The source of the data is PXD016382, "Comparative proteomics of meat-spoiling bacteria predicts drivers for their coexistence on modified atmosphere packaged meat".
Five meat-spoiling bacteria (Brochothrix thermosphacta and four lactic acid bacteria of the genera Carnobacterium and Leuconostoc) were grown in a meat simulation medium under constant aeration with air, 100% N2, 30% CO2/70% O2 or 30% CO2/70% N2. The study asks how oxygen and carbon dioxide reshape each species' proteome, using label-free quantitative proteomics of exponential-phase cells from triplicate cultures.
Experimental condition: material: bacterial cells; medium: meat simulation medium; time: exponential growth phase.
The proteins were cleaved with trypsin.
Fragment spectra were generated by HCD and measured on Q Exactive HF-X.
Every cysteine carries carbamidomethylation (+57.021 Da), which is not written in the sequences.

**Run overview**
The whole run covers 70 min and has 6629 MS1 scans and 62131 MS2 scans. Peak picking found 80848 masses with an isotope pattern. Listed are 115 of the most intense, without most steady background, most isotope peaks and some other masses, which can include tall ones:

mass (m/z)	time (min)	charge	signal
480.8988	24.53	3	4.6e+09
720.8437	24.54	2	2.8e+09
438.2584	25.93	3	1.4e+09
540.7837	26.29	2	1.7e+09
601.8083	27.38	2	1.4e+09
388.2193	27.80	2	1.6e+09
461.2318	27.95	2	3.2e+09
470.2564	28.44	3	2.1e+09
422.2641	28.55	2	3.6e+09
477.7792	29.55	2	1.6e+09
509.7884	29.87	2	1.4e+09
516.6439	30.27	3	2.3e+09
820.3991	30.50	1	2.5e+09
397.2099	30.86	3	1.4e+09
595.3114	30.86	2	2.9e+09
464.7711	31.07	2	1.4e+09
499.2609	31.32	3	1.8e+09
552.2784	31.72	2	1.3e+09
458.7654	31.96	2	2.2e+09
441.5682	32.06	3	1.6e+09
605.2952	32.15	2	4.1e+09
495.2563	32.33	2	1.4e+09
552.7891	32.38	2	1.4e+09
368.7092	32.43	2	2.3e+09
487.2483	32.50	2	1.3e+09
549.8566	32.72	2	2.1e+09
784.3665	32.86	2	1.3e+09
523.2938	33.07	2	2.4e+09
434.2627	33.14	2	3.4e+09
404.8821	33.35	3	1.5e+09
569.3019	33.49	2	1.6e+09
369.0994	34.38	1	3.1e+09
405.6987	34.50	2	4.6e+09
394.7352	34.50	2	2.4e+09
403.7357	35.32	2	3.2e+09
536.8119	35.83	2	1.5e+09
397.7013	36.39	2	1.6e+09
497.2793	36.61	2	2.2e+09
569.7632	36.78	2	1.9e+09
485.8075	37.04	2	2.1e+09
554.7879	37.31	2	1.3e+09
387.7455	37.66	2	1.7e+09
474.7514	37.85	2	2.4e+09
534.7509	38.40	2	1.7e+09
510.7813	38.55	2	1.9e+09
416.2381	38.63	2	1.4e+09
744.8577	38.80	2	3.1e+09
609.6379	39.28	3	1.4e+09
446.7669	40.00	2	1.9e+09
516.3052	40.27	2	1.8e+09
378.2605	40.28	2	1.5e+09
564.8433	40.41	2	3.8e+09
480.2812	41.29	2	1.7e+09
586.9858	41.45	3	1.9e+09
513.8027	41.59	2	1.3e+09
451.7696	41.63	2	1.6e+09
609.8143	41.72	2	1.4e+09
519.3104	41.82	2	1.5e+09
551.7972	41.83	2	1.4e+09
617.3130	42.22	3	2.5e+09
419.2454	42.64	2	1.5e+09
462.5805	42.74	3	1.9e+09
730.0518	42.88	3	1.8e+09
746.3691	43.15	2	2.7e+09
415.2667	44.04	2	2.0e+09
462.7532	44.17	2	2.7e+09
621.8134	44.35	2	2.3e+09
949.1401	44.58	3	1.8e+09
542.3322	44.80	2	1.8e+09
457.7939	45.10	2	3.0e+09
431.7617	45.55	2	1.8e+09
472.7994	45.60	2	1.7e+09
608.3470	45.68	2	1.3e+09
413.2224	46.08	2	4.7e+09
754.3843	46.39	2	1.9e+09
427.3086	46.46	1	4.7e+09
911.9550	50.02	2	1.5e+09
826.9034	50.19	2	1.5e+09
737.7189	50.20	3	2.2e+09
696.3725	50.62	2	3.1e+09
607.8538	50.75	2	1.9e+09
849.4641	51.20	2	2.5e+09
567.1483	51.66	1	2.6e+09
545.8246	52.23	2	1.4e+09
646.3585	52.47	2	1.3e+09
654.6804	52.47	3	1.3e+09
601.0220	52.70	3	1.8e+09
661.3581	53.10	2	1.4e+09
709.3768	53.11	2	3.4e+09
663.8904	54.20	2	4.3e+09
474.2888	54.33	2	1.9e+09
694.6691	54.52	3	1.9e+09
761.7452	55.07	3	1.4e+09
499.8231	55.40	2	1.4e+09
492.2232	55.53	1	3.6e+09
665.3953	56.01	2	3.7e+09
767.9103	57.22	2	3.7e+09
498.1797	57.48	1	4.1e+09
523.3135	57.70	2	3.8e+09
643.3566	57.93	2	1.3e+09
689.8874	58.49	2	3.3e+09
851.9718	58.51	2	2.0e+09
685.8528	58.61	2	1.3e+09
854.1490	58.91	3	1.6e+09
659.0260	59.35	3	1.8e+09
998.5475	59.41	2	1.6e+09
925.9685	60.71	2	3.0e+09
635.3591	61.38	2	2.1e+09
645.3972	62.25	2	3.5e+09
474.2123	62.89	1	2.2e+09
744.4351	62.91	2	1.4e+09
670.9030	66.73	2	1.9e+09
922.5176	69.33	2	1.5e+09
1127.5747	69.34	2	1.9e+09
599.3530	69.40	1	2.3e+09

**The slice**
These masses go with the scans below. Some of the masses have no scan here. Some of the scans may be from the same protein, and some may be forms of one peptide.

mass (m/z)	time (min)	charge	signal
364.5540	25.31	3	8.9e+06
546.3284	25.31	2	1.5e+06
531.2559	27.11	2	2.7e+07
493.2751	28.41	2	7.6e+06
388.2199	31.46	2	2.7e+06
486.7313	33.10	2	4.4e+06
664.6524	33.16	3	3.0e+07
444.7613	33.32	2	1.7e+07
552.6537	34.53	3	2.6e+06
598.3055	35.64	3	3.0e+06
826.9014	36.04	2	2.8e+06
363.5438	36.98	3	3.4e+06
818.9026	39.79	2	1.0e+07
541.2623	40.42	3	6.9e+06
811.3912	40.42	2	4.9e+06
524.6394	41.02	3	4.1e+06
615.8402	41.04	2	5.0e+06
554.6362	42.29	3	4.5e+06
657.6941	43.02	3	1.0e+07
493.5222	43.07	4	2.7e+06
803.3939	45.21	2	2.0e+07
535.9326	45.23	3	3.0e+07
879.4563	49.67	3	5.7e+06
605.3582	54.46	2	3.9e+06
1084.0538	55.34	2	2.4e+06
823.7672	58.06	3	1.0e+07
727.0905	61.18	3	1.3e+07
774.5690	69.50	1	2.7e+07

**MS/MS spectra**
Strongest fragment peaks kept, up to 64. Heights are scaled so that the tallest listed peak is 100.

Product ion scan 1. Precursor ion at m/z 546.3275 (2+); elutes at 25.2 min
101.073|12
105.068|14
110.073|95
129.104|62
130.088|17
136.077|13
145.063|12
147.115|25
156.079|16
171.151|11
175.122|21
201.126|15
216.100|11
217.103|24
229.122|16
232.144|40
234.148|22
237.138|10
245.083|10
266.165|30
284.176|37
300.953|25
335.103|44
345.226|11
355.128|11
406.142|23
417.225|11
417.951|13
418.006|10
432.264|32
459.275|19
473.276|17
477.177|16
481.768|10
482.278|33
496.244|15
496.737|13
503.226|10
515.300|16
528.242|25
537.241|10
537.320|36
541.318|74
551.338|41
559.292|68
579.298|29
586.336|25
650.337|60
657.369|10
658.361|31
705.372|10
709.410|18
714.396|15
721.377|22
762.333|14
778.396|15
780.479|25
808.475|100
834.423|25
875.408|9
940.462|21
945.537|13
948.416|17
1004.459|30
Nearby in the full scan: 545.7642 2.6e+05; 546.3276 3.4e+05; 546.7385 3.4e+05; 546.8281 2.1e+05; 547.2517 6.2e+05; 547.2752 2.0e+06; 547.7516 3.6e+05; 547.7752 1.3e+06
Rank 1: GIVRDPAVHK 90%
Matched peaks:
  110.073 imm. H
  129.104 y1-H2O
  130.088 y1-NH3
  147.115 y1
  266.165 y2-H2O
  284.176 y2
  473.276 b9++
  537.320 precursor-H2O++
  541.318 b5
  551.338 y5
  709.410 b7
  780.479 a8
  808.475 b8
  945.537 b9

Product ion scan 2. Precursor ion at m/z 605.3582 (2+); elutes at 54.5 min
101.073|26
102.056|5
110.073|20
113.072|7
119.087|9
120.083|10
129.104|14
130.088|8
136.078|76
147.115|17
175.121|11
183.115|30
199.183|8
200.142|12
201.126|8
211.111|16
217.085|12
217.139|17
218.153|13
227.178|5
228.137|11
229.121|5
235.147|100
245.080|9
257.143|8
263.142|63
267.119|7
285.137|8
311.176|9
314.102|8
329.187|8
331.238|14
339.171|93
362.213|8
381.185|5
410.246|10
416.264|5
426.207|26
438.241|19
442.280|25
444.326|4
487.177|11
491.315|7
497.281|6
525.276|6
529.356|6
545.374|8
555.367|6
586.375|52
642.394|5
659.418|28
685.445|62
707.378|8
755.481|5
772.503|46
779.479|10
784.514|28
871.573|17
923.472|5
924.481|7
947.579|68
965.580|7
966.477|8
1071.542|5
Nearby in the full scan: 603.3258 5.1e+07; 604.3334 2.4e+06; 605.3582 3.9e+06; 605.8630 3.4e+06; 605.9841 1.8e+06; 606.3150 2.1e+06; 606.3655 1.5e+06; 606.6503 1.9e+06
Rank 1: YVYVVGIQLR 90%
Matched peaks:
  101.073 imm. Q
  136.078 imm. Y
  175.121 y1
  235.147 a2
  263.142 b2
  362.213 int(VYV)
  416.264 y3
  426.207 b3
  497.281 a4
  525.276 b4
  529.356 y4
  586.375 y5
  685.445 y6
  784.514 y7
  947.579 y8

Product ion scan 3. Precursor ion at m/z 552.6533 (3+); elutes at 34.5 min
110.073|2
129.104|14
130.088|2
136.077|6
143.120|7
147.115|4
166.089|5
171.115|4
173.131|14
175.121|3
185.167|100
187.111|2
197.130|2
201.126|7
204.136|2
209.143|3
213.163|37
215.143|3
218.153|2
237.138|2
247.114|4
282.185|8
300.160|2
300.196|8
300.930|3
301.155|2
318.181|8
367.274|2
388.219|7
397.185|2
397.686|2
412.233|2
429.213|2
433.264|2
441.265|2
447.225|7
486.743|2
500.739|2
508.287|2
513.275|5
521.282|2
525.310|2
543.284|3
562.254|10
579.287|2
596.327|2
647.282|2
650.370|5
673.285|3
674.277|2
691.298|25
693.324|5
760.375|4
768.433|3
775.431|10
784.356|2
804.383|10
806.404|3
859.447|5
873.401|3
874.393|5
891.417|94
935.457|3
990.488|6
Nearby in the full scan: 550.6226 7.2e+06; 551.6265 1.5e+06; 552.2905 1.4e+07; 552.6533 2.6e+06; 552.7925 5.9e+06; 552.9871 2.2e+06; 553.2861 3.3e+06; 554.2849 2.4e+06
Rank 1: LDKPGEKIPTETSLK 90%
Matched peaks:
  129.104 y1-H2O
  130.088 y1-NH3
  147.115 y1
  201.126 a2
  388.219 y7++
  441.265 b8++
  596.327 b11-NH3++
  650.370 y12++
  768.433 b7
  775.431 y7
Further peaks fit a co-eluting peptide: LVSIEDENGK, 2+, precursor 552.29. Ions: y2 204.136, b2 213.163, b3 300.196, y3 318.181, y4 447.225, y5 562.254, y6 691.298, y7 804.383, y8 891.417, y9 990.488

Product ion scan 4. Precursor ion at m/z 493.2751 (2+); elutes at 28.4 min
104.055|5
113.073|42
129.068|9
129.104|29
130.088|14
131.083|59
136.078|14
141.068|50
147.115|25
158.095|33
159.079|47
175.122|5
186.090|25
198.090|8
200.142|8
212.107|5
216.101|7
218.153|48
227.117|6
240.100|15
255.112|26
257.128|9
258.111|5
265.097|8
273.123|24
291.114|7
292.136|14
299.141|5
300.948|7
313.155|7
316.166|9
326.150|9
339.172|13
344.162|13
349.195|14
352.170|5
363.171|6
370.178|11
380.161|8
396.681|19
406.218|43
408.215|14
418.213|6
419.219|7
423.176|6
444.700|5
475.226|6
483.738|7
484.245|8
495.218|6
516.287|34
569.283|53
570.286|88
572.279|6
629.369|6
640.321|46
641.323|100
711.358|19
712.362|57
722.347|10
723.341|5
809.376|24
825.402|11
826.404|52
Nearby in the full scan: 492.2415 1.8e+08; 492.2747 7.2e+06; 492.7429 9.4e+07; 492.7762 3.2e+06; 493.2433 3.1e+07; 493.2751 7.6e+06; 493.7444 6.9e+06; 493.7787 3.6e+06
Rank 1: EQVIPANSK 90%
Matched peaks:
  129.104 y1-H2O
  130.088 y1-NH3
  147.115 y1
  240.100 b2-H2O
  258.111 b2
  339.172 b3-H2O
  516.287 y5
  629.369 y6
Further peaks fit a co-eluting peptide: GTNAAYGMAK, 2+, precursor 492.24. Ions: b2 159.079, y2 218.153, b3 273.123, b4 344.162, y3 349.195, y4 406.218, y5 569.283, y6 640.321, y7 711.358, y8 825.402

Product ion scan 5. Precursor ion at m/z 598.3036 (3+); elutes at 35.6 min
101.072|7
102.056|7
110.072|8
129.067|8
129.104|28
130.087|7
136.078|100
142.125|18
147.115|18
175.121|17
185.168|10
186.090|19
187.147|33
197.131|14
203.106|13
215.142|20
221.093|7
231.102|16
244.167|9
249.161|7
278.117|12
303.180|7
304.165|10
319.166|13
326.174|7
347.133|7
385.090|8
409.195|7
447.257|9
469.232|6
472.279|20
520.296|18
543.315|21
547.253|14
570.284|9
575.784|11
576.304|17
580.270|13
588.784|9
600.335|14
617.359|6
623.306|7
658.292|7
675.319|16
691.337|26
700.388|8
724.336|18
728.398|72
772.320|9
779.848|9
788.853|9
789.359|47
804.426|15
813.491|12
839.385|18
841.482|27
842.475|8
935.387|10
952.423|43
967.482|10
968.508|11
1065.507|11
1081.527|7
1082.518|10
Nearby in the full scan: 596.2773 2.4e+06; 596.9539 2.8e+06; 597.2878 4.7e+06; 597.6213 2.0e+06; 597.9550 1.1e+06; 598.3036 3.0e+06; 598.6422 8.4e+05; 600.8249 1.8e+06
Rank 1: RAIMAGQIYNQNEER 99%
Matched peaks:
  101.072 imm. Q
  102.056 imm. E
  129.067 int(AG)
  136.078 imm. Y
  175.121 y1
  186.090 int(GQ)
  278.117 int(YN)
  304.165 y2
  472.279 b4
  543.315 b5
  547.253 y4
  600.335 b6
  658.292 y5-NH3
  675.319 y5
  728.398 b7
  789.359 y6
  813.491 a8
  841.482 b8
  952.423 y7
  1065.507 y8

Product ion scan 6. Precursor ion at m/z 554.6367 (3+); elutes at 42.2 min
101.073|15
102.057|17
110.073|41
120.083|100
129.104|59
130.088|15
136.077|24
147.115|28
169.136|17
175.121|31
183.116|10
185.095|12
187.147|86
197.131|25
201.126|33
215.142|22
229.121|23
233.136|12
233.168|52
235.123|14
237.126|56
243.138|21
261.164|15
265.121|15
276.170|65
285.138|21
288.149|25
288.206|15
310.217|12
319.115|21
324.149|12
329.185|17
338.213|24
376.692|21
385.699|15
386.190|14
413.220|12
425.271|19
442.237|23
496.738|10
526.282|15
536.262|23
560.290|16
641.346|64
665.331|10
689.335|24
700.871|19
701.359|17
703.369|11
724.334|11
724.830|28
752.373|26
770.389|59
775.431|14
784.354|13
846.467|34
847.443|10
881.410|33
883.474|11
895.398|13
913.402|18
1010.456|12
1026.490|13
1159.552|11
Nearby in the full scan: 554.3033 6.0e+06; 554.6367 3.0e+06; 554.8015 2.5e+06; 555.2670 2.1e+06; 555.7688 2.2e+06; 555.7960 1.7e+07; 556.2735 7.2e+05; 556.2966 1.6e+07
Rank 1: FLLKNENIEFHEK with an M+1 precursor 95%
Matched peaks:
  102.057 imm. E
  110.073 imm. H
  120.083 imm. F
  129.104 y1-H2O
  130.088 y1-NH3
  147.115 y1
  233.168 a2
  261.164 b2
  413.220 y3
  560.290 y4
  689.335 y5
  700.871 y11++
  1159.552 y9

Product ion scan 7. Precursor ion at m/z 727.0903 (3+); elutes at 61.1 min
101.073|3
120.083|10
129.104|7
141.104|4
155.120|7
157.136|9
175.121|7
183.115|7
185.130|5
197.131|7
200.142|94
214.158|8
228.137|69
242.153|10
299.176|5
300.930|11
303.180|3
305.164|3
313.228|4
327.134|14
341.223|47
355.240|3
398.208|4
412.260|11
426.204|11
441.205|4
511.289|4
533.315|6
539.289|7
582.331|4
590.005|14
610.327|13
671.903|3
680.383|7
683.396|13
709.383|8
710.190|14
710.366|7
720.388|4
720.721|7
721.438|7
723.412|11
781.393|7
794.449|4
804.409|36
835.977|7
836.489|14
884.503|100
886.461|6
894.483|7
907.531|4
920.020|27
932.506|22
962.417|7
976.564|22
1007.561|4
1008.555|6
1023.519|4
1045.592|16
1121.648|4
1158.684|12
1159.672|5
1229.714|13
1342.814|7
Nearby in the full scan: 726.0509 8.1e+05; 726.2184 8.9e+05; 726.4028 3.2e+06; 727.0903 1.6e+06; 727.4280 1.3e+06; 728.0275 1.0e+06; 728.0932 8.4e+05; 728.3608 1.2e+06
Rank 1: NILAPGGDVLALIKPQFEAGR 99%
Matched peaks:
  101.073 imm. Q
  120.083 imm. F
  157.136 int(LA-CO)
  175.121 y1
  185.130 int(LA)
  200.142 a2
  228.137 b2
  303.180 y3
  313.228 a3
  327.134 int(PGGD)
  341.223 b3
  412.260 b4
  426.204 int(PGGDV)
  539.289 int(PGGDVL)
  671.903 y12++
  721.438 y13++
  804.409 y7
  835.977 y16++
  884.503 y17++
  920.020 y18++
  932.506 y8
  976.564 y19++
  1045.592 y9
  1158.684 y10
  1229.714 y11

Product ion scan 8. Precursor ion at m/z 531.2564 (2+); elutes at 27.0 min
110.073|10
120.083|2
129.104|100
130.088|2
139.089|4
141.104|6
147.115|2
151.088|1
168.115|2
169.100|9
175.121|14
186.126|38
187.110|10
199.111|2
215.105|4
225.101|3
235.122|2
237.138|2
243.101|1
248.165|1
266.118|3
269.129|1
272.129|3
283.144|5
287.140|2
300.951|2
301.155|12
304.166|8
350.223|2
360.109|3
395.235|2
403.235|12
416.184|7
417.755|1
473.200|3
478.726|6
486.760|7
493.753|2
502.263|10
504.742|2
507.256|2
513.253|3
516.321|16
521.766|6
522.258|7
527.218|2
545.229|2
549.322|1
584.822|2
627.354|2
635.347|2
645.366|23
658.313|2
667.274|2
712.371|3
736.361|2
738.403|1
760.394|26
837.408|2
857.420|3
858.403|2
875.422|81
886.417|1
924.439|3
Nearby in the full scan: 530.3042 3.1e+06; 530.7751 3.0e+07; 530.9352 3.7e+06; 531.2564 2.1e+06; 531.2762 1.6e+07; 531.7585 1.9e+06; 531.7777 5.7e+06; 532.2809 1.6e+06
Rank 1: HSTPEDFTK 90%
Matched peaks:
  110.073 imm. H
  120.083 imm. F
  129.104 y1-H2O
  130.088 y1-NH3
  147.115 y1
  225.101 b2
  248.165 y2
  395.235 y3
  522.258 precursor-H2O++
  667.274 b6
  736.361 y6
  837.408 y7
  924.439 y8
Further peaks fit a co-eluting peptide: GKDDELVER, 2+, precursor 530.78. Ions: y1 175.121, b2 186.126, b3 301.155, y2 304.166, y3 403.235, b4 416.184, y4 516.321, b5 545.229, y5 645.366, b6 658.313, y6 760.394, y7 875.422

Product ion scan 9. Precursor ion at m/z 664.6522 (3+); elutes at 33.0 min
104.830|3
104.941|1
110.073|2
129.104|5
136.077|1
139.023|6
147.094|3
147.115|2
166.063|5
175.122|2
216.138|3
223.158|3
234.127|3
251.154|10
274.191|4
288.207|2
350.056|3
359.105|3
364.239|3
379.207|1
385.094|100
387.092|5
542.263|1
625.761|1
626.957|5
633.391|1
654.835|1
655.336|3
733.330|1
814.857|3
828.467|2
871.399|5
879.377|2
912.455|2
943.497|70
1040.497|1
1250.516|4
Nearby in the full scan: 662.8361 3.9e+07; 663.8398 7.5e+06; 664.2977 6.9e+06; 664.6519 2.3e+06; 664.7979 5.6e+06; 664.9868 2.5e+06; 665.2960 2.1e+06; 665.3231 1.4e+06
Rank 1: IHLYSKPNCPQCDMTK 90%
Matched peaks:
  110.073 imm. H
  129.104 y1-H2O
  136.077 imm. Y
  147.115 y1
  223.158 a2
  251.154 b2
  364.239 b3
  379.207 y3
  625.761 y10++
  626.957 y15+++
  733.330 y12++
  814.857 y13++
  871.399 y14++
  879.377 y7
  1250.516 y10

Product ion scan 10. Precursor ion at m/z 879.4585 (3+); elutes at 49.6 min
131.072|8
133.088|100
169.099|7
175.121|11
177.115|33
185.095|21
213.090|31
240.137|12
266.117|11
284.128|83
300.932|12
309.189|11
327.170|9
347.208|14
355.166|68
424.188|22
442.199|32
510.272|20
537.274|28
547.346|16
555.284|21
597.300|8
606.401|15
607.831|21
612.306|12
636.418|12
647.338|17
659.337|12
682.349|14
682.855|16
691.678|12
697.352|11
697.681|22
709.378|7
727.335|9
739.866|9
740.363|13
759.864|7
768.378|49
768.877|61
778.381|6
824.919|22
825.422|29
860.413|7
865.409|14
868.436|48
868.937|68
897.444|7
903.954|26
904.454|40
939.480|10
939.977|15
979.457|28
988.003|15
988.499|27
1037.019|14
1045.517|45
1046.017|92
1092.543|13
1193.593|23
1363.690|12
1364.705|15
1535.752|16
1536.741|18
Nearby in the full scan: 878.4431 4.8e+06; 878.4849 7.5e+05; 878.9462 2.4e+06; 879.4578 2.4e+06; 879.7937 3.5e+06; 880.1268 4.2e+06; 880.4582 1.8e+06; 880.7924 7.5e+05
Rank 1: [Gln->pyro-Glu]-QTLIMPFQVHNGDAISGAVQSVNAR 85%
Matched peaks:
  175.121 y1
  185.095 a2
  213.090 b2
  759.864 b14-NH3++
  768.378 b14++
  768.877 b14++ iso1
  824.919 b15++
  825.422 b15++ iso1
  868.436 b16++
  868.937 b16++ iso1
  1037.019 b20-H2O++
  1046.017 b20++
  1535.752 b14

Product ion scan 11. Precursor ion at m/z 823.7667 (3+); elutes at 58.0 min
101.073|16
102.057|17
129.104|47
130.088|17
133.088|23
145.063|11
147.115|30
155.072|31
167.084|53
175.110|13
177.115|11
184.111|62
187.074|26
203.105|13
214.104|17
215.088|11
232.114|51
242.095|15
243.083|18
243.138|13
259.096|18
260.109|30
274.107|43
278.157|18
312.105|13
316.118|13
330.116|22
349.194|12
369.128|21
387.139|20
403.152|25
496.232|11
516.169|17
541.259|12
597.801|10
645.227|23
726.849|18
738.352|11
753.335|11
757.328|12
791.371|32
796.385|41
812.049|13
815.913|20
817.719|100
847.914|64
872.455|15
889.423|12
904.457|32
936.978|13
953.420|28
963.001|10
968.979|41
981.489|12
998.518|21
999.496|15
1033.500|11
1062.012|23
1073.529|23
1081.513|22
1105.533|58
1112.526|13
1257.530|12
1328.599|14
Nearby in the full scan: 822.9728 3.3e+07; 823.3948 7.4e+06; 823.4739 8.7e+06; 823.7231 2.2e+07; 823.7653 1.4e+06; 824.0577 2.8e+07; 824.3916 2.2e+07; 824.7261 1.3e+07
Rank 1: TTGTIAYTVNIDHTLASAYDTLK 60%
Matched peaks:
  129.104 y1-H2O
  130.088 y1-NH3
  147.115 y1
  175.110 a2
  203.105 b2
  872.455 y16-H2O++
  963.001 y17++
  998.518 y18++

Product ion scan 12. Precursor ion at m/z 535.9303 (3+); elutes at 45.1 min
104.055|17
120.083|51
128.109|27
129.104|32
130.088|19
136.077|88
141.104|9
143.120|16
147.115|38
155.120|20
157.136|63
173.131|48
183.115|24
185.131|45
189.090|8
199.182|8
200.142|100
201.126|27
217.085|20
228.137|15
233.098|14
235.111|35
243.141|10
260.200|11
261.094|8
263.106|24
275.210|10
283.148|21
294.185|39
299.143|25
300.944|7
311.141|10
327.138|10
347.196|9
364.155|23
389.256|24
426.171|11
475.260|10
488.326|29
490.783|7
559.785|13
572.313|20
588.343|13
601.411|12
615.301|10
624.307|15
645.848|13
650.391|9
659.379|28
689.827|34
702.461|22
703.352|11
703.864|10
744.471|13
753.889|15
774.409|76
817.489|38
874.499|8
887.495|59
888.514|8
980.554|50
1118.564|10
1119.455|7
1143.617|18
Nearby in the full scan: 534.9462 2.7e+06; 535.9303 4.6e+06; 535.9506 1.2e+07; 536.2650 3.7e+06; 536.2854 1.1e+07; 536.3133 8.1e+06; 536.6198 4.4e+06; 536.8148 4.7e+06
Rank 1: NIMEDESHLNYLK 99%
Matched peaks:
  104.055 imm. M
  129.104 y1-H2O
  130.088 y1-NH3
  136.077 imm. Y
  147.115 y1
  200.142 a2
  228.137 b2
  260.200 y2
  559.785 y9++
  615.301 y10-H2O++
  624.307 y10++
  650.391 y5
  689.827 y11++
  1118.564 y9

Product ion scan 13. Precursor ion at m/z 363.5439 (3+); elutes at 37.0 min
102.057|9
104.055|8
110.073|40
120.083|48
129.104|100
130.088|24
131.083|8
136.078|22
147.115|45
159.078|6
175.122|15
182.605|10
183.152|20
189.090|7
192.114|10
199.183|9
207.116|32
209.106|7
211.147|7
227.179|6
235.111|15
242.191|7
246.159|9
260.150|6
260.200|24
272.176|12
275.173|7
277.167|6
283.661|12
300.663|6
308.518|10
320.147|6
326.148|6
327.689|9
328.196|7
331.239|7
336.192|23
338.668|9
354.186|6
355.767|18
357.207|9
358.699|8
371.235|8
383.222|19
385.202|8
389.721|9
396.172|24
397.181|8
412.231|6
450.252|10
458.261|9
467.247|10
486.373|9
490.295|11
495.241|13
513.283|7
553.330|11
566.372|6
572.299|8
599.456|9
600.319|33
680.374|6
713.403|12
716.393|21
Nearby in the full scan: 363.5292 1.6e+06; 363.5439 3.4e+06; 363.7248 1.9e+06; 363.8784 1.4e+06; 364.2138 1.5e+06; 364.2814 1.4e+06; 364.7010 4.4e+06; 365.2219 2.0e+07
Rank 1: IKMPETEIK 99%
Matched peaks:
  102.057 imm. E
  104.055 imm. M
  129.104 y1-H2O
  130.088 y1-NH3
  147.115 y1
  242.191 b2
  260.200 y2
  358.699 y6++
  371.235 y3-H2O
  490.295 y4
  716.393 y6
Further peaks fit a co-eluting peptide: VKLTSPIISTHAGK, 4+, precursor 363.73. Ions: y3 275.173, y5 513.283, y6 600.319, y7 713.403

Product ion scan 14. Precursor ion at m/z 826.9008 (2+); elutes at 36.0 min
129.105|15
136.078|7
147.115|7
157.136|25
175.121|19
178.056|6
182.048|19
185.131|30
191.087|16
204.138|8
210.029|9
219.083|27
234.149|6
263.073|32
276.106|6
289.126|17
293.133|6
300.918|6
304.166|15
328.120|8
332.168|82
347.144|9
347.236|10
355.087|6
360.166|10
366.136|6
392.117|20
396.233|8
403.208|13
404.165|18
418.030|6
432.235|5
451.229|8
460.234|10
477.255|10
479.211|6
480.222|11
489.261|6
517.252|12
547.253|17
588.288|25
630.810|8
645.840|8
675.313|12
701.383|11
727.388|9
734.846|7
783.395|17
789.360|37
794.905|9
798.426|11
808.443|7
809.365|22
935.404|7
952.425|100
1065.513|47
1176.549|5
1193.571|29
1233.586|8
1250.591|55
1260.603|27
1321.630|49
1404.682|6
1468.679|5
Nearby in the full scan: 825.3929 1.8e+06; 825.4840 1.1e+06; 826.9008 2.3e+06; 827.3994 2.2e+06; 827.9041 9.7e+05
Compared with scan 5, the neutral mass is about 140.10 Da lighter. The peaks in common include scan 5's y1, y2, y4, y5, y6, y7 and y8. Shifted by that mass: scan 5's b4 to 332.168 (b3 here), b5 to 403.208 (b4 here), b7 to 588.288 (b6 here).
Rank 1: AIM[Oxidation]AGQIYNQNEER 99%
Matched peaks:
  136.078 imm. Y
  157.136 a2
  175.121 y1
  185.131 b2
  191.087 int(M[Oxidation]A-CO)
  219.083 int(M[Oxidation]A)
  276.106 int(M[Oxidation]AG)
  304.166 y2
  332.168 b3
  403.208 b4
  404.165 int(M[Oxidation]AGQ)
  547.253 y4
  588.288 b6
  675.313 y5
  789.360 y6
  794.905 precursor-CH4SO++
  935.404 y7-NH3
  952.425 y7
  1065.513 y8
  1176.549 y9-NH3
  1193.571 y9
  1250.591 y10
  1321.630 y11
  1468.679 y12

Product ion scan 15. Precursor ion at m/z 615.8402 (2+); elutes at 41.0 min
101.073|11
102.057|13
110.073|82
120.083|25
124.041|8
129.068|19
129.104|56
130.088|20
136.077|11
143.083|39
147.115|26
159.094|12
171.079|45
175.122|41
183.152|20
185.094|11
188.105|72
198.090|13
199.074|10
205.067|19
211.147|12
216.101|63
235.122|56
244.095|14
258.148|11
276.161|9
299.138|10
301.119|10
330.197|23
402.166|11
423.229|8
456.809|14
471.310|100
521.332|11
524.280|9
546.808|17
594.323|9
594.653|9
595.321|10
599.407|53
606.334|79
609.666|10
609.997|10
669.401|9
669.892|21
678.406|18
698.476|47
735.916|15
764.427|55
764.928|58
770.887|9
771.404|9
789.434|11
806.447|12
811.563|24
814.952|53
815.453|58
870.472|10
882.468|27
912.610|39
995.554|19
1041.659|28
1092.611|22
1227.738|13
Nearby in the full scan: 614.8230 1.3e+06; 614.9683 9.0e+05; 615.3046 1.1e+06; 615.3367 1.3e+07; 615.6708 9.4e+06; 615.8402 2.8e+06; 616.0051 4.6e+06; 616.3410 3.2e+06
Rank 1: HPLSSIATFEK with an M+1 precursor 99%
Matched peaks:
  102.057 imm. E
  110.073 imm. H
  120.083 imm. F
  129.104 y1-H2O
  130.088 y1-NH3
  147.115 y1
  235.122 b2
  258.148 y2-H2O
  276.161 y2
  330.197 b3-H2O
  423.229 y3
  524.280 y4
  546.808 y10++
  595.321 y5
  606.334 precursor-H2O++
  789.434 b8-H2O
  882.468 y8
  995.554 y9
  1092.611 y10

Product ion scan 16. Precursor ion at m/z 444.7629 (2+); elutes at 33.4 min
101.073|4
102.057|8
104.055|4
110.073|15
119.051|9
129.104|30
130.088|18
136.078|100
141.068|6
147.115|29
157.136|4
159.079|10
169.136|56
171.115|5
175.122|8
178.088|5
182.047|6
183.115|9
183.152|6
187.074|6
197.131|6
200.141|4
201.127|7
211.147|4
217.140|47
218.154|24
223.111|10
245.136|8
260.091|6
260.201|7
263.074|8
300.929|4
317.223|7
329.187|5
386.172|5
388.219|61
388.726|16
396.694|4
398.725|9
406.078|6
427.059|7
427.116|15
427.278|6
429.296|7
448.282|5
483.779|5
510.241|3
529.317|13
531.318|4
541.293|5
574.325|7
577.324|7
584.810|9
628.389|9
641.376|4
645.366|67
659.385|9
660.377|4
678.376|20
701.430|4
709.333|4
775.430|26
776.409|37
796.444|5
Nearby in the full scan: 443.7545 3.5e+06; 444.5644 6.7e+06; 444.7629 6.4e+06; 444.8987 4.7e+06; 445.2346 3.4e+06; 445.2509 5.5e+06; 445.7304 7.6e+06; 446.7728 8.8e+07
Relative to scan 3, the neutral mass is about 767.43 Da lighter. Recurring here: that scan's y1, y7 and y7++.
Rank 1: IPTETSLK 95%
Matched peaks:
  102.057 imm. E
  129.104 y1-H2O
  130.088 y1-NH3
  147.115 y1
  183.152 a2
  211.147 b2
  260.201 y2
  388.219 y7++
  448.282 y4
  577.324 y5
  678.376 y6
  775.430 y7

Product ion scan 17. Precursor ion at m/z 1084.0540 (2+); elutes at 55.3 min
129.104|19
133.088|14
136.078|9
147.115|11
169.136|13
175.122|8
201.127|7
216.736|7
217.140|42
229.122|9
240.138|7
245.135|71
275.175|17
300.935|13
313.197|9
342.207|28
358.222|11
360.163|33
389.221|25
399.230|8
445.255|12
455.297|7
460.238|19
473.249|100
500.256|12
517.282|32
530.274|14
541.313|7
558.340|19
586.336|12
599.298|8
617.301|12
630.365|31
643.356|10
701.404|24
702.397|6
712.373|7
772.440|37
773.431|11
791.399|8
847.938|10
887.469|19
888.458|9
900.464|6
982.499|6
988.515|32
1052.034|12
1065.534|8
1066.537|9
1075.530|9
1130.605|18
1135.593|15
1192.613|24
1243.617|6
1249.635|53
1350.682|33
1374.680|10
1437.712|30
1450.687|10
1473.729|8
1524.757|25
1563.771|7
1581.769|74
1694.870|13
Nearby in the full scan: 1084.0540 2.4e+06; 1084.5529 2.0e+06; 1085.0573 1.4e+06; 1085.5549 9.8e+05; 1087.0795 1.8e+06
Rank 1: IMLDIGSSTGGFTDAALQNGAK 99%
Matched peaks:
  129.104 y1-H2O
  147.115 y1
  201.127 y2-NH3
  217.140 a2
  229.122 int(LD)
  245.135 b2
  275.175 y3
  342.207 int(LDI)
  358.222 b3
  360.163 int(MLD)
  389.221 y4
  399.230 int(LDIG)
  445.255 a4
  473.249 b4
  500.256 y5-NH3
  517.282 y5
  558.340 a5
  586.336 b5
  630.365 y6
  643.356 b6
  701.404 y7
  712.373 b7-H2O
  772.440 y8
  847.938 y18++
  887.469 y9
  900.464 b9-H2O
  988.515 y10
  1075.530 precursor-NH3++
  1135.593 y11
  1192.613 y12
  1249.635 y13
  1350.682 y14
  1437.712 y15
  1524.757 y16
  1563.771 y17-H2O
  1581.769 y17
  1694.870 y18

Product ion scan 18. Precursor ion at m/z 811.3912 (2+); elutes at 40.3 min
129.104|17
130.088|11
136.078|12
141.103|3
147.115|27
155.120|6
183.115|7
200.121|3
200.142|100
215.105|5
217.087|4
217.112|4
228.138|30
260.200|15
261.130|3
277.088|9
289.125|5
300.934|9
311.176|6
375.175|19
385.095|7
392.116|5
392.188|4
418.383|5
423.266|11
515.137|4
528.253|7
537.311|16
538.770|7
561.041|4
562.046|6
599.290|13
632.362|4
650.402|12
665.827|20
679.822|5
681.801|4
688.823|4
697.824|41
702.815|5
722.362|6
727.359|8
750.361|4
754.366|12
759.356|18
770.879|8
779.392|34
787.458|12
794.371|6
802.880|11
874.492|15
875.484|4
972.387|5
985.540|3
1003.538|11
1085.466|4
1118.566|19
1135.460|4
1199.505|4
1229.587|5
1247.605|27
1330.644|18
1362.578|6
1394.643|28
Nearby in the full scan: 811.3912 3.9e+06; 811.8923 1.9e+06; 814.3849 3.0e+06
Against scan 12, the neutral mass is about 16.00 Da heavier. The peaks in common include that scan's b2, y1, y2, y5 and y9. Moved by the same mass, divided by the ion's charge: that scan's y11++ to 697.824.
Rank 1: NIM[Oxidation]EDESHLNYLK 99%
Matched peaks:
  129.104 y1-H2O
  130.088 y1-NH3
  136.078 imm. Y
  147.115 y1
  200.142 a2
  217.087 int(ES)
  228.138 b2
  260.200 y2
  261.130 int(IM[Oxidation])
  277.088 int(M[Oxidation]E)
  311.176 b3-CH4SO
  375.175 b3
  392.116 int(M[Oxidation]ED)
  423.266 y3
  537.311 y4
  650.402 y5
  665.827 y11-CH4SO++
  681.801 b11++
  688.823 y11-H2O++
  697.824 y11++
  754.366 y12++
  779.392 precursor-CH4SO++
  787.458 y6
  802.880 precursor-NH3++
  874.492 y7
  972.387 b8
  1003.538 y8
  1085.466 b9
  1118.566 y9
  1199.505 b10
  1229.587 y10-H2O
  1247.605 y10
  1330.644 y11-CH4SO
  1362.578 b11
  1394.643 y11

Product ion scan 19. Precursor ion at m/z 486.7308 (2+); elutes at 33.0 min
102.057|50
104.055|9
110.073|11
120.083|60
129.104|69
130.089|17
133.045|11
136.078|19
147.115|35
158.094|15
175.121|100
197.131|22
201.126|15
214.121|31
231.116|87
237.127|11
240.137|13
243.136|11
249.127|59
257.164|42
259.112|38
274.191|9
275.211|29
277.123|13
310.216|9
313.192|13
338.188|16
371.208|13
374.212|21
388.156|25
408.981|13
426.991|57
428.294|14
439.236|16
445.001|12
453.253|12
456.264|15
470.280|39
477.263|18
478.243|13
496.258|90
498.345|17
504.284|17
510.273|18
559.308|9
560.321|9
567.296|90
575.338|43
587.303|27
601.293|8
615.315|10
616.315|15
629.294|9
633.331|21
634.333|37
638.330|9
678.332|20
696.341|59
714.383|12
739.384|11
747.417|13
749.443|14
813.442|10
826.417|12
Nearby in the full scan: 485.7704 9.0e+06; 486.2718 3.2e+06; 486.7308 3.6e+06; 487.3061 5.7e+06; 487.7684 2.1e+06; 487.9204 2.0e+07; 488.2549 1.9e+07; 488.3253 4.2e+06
Rank 1: EFEAGTYR 99%
Matched peaks:
  102.057 a1
  120.083 imm. F
  136.078 imm. Y
  158.094 y1-NH3
  175.121 y1
  249.127 a2
  259.112 b2-H2O
  277.123 b2
  338.188 y2
  388.156 b3-H2O
  439.236 y3
  478.243 y4-H2O
  496.258 y4
  567.296 y5
  678.332 y6-H2O
  696.341 y6

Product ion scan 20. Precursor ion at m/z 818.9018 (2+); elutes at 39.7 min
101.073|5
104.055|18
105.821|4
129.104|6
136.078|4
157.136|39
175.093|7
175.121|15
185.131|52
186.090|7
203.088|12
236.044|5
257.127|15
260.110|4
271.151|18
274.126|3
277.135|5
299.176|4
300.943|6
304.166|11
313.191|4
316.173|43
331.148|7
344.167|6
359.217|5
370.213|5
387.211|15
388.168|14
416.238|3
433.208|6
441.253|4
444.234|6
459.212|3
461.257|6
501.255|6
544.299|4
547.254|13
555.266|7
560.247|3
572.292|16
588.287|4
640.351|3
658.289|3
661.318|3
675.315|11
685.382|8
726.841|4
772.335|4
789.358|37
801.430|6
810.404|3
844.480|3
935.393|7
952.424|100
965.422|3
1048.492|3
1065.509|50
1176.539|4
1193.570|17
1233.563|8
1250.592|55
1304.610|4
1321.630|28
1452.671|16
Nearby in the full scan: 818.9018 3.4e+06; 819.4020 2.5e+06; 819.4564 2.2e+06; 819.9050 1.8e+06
Compared with scan 14, this peptide measures about 16.00 Da lighter. The peaks in common include scan 14's y4, y5, y6, y7, y8, y9, y10 and y11. Moved by the same mass: that scan's b3 to 316.173, b4 to 387.211, b6 to 572.292, y12 to 1452.671.
Rank 1: AIMAGQIYNQNEER 99%
Matched peaks:
  101.073 imm. Q
  104.055 imm. M
  136.078 imm. Y
  157.136 a2
  175.093 int(MA-CO)
  175.121 y1
  185.131 b2
  186.090 int(GQ)
  203.088 int(MA)
  257.127 int(AGQ)
  260.110 int(MAG)
  299.176 int(GQI)
  304.166 y2
  316.173 b3
  359.217 a4
  370.213 int(AGQI)
  387.211 b4
  388.168 int(MAGQ)
  416.238 a5
  433.208 y3
  444.234 b5
  544.299 a6
  547.254 y4
  555.266 b6-NH3
  572.292 b6
  588.287 y9-H2O++
  658.289 y5-NH3
  661.318 y11++
  675.315 y5
  685.382 b7
  726.841 y12++
  772.335 y6-NH3
  789.358 y6
  935.393 y7-NH3
  952.424 y7
  1048.492 y8-NH3
  1065.509 y8
  1176.539 y9-NH3
  1193.570 y9
  1233.563 y10-NH3
  1250.592 y10
  1304.610 y11-NH3
  1321.630 y11
  1452.671 y12

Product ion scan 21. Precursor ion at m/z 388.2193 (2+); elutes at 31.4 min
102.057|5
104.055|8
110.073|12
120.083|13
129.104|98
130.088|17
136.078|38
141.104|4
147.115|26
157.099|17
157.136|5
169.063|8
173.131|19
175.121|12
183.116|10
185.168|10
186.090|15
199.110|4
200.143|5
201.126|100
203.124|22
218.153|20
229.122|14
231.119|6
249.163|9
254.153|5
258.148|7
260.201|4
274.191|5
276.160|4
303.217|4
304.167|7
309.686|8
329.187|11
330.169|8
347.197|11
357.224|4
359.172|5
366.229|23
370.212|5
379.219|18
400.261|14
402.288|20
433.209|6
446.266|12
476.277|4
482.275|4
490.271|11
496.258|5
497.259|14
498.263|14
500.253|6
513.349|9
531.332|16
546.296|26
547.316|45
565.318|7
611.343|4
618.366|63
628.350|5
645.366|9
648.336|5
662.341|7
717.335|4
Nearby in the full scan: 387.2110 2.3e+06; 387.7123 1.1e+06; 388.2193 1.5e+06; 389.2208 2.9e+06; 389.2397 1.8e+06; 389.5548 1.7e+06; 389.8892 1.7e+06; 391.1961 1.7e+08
Rank 1: DLTVEAK 80%
Matched peaks:
  102.057 imm. E
  129.104 y1-H2O
  130.088 y1-NH3
  147.115 y1
  200.143 y2-H2O
  201.126 a2
  218.153 y2
  229.122 b2
  329.187 y3-H2O
  330.169 b3
  347.197 y3
  446.266 y4
  547.316 y5

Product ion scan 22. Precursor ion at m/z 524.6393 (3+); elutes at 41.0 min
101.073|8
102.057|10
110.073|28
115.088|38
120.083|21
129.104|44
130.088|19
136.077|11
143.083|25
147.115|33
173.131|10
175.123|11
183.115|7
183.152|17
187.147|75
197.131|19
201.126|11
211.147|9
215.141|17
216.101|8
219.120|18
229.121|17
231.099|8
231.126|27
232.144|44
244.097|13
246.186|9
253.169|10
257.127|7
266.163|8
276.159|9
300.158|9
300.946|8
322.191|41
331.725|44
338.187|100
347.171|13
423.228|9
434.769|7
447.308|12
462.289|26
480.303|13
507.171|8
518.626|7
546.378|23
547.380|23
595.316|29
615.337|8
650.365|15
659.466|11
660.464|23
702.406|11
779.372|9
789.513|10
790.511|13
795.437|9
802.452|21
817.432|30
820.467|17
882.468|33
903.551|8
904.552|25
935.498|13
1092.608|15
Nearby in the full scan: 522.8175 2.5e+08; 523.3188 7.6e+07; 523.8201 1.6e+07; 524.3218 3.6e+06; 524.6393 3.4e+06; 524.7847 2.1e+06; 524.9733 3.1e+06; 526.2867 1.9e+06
Rank 1: TLKHPLSSIATFEK 99%
Matched peaks:
  102.057 imm. E
  110.073 imm. H
  120.083 imm. F
  129.104 y1-H2O
  130.088 y1-NH3
  147.115 y1
  187.147 a2
  197.131 b2-H2O
  215.141 b2
  276.159 y2
  423.228 y3
  462.289 b4-H2O
  480.303 b4
  595.316 y5
  615.337 y11++
  795.437 y7
  882.468 y8
  1092.608 y10
Further peaks fit a co-eluting peptide: IDAVMTVATK, 2+, precursor 524.80. Ions: b2 229.121, b3 300.158, y6 650.365, y8 820.467, y9 935.498

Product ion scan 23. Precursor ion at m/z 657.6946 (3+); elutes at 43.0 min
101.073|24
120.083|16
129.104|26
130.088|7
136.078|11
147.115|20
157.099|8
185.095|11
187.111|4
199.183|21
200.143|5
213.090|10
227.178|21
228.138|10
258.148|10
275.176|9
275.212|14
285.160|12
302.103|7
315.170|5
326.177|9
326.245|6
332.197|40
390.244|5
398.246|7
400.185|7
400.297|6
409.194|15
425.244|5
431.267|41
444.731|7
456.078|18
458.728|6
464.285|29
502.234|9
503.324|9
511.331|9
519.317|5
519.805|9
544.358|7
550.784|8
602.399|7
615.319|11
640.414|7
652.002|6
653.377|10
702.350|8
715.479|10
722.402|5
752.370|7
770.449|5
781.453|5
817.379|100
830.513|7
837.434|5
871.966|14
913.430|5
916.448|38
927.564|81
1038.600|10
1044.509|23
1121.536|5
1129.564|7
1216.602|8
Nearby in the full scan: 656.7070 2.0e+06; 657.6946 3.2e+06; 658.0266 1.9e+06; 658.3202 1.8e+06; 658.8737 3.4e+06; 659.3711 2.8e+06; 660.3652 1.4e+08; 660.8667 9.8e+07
Rank 1: TREDISDVQPDLVLDKK 99%
Matched peaks:
  101.073 imm. Q
  129.104 y1-H2O
  130.088 y1-NH3
  147.115 y1
  185.095 int(PD-CO)
  187.111 y3-NH3++
  200.143 int(VQ-CO)
  213.090 int(PD)
  228.138 int(VQ)
  275.212 y2
  326.177 int(PDL)
  390.244 y3
  400.185 b7-H2O++
  409.194 b7++
  425.244 int(PDLV)
  458.728 b8++
  464.285 y8++
  502.234 b4
  503.324 y4
  519.805 y9-NH3++
  602.399 y5
  615.319 b5
  702.350 b6
  715.479 y6
  817.379 b7
  830.513 y7
  916.448 b8
  927.564 y8
  1038.600 y9-NH3
  1044.509 b9

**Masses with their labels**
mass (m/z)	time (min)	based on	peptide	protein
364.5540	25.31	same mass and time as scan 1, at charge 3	GIVRDPAVHK	TlyA family RNA methyltransferase (A0AAW9JPD8)
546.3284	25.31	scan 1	GIVRDPAVHK	TlyA family RNA methyltransferase (A0AAW9JPD8)
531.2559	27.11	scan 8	HSTPEDFTK	TlyA family RNA methyltransferase (A0AAW9JPD8)
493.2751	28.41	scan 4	EQVIPANSK	DUF916 and DUF3324 domain-containing protein (A0AAW9K1H4)
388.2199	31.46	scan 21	DLTVEAK (uncertain)	DUF916 and DUF3324 domain-containing protein (A0AAW9K1H4), if the peptide is right
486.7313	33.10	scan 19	EFEAGTYR	DUF916 and DUF3324 domain-containing protein (A0AAW9K1H4)
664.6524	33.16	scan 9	IHLYSKPNCPQCDMTK	nrdH
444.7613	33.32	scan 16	IPTETSLK	TlyA family RNA methyltransferase (A0AAW9JPD8)
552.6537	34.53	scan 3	LDKPGEKIPTETSLK	TlyA family RNA methyltransferase (A0AAW9JPD8)
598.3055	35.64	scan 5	RAIMAGQIYNQNEER	TlyA family RNA methyltransferase (A0AAW9JPD8)
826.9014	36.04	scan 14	AIM[Oxidation]AGQIYNQNEER	TlyA family RNA methyltransferase (A0AAW9JPD8)
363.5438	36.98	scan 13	IKMPETEIK	DUF916 and DUF3324 domain-containing protein (A0AAW9K1H4)
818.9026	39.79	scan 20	AIMAGQIYNQNEER	TlyA family RNA methyltransferase (A0AAW9JPD8)
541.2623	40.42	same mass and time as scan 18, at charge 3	NIM[Oxidation]EDESHLNYLK	nrdH
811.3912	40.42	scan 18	NIM[Oxidation]EDESHLNYLK	nrdH
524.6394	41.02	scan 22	TLKHPLSSIATFEK	DUF916 and DUF3324 domain-containing protein (A0AAW9K1H4)
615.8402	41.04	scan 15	HPLSSIATFEK with an M+1 precursor	DUF916 and DUF3324 domain-containing protein (A0AAW9K1H4)
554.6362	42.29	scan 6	FLLKNENIEFHEK with an M+1 precursor	nrdH
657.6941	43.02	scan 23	TREDISDVQPDLVLDKK	DUF916 and DUF3324 domain-containing protein (A0AAW9K1H4)
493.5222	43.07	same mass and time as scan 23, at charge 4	TREDISDVQPDLVLDKK	DUF916 and DUF3324 domain-containing protein (A0AAW9K1H4)
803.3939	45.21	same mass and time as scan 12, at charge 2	NIMEDESHLNYLK	nrdH
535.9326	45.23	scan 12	NIMEDESHLNYLK	nrdH
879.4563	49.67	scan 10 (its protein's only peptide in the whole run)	[Gln->pyro-Glu]-QTLIMPFQVHNGDAISGAVQSVNAR	Uncharacterized protein (A0A9Q3XTX5) (rests on one peptide)
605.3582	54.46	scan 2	YVYVVGIQLR	DUF916 and DUF3324 domain-containing protein (A0AAW9K1H4)
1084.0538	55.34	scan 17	IMLDIGSSTGGFTDAALQNGAK	TlyA family RNA methyltransferase (A0AAW9JPD8)
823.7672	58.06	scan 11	TTGTIAYTVNIDHTLASAYDTLK (uncertain)	TlyA family RNA methyltransferase (A0AAW9JPD8), if the peptide is right
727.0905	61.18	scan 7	NILAPGGDVLALIKPQFEAGR	TlyA family RNA methyltransferase (A0AAW9JPD8)
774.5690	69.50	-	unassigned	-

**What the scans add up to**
- Scans 1, 3, 5, 7, 8, 14, 16, 17 and 20: 8 peptides of TlyA family RNA methyltransferase (RAK27_06620, A0AAW9JPD8). These scans cover residues 24-53, 84-105, 137-145, 169-189 and 196-205 of its 273 residues. Scan 11 may belong here too.
- Scans 2, 4, 13, 15, 19, 22 and 23: 7 peptides of DUF916 and DUF3324 domain-containing protein (RAK27_13030, A0AAW9K1H4). These scans cover residues 105-127, 134-142, 173-199 and 268-275 of its 378 residues. Scan 21 may belong here too.
- Scans 6, 9, 12 and 18: 3 peptides of Glutaredoxin-like protein NrdH (nrdH, A0AAW9K100). These scans cover residues 4-45 of its 77 residues.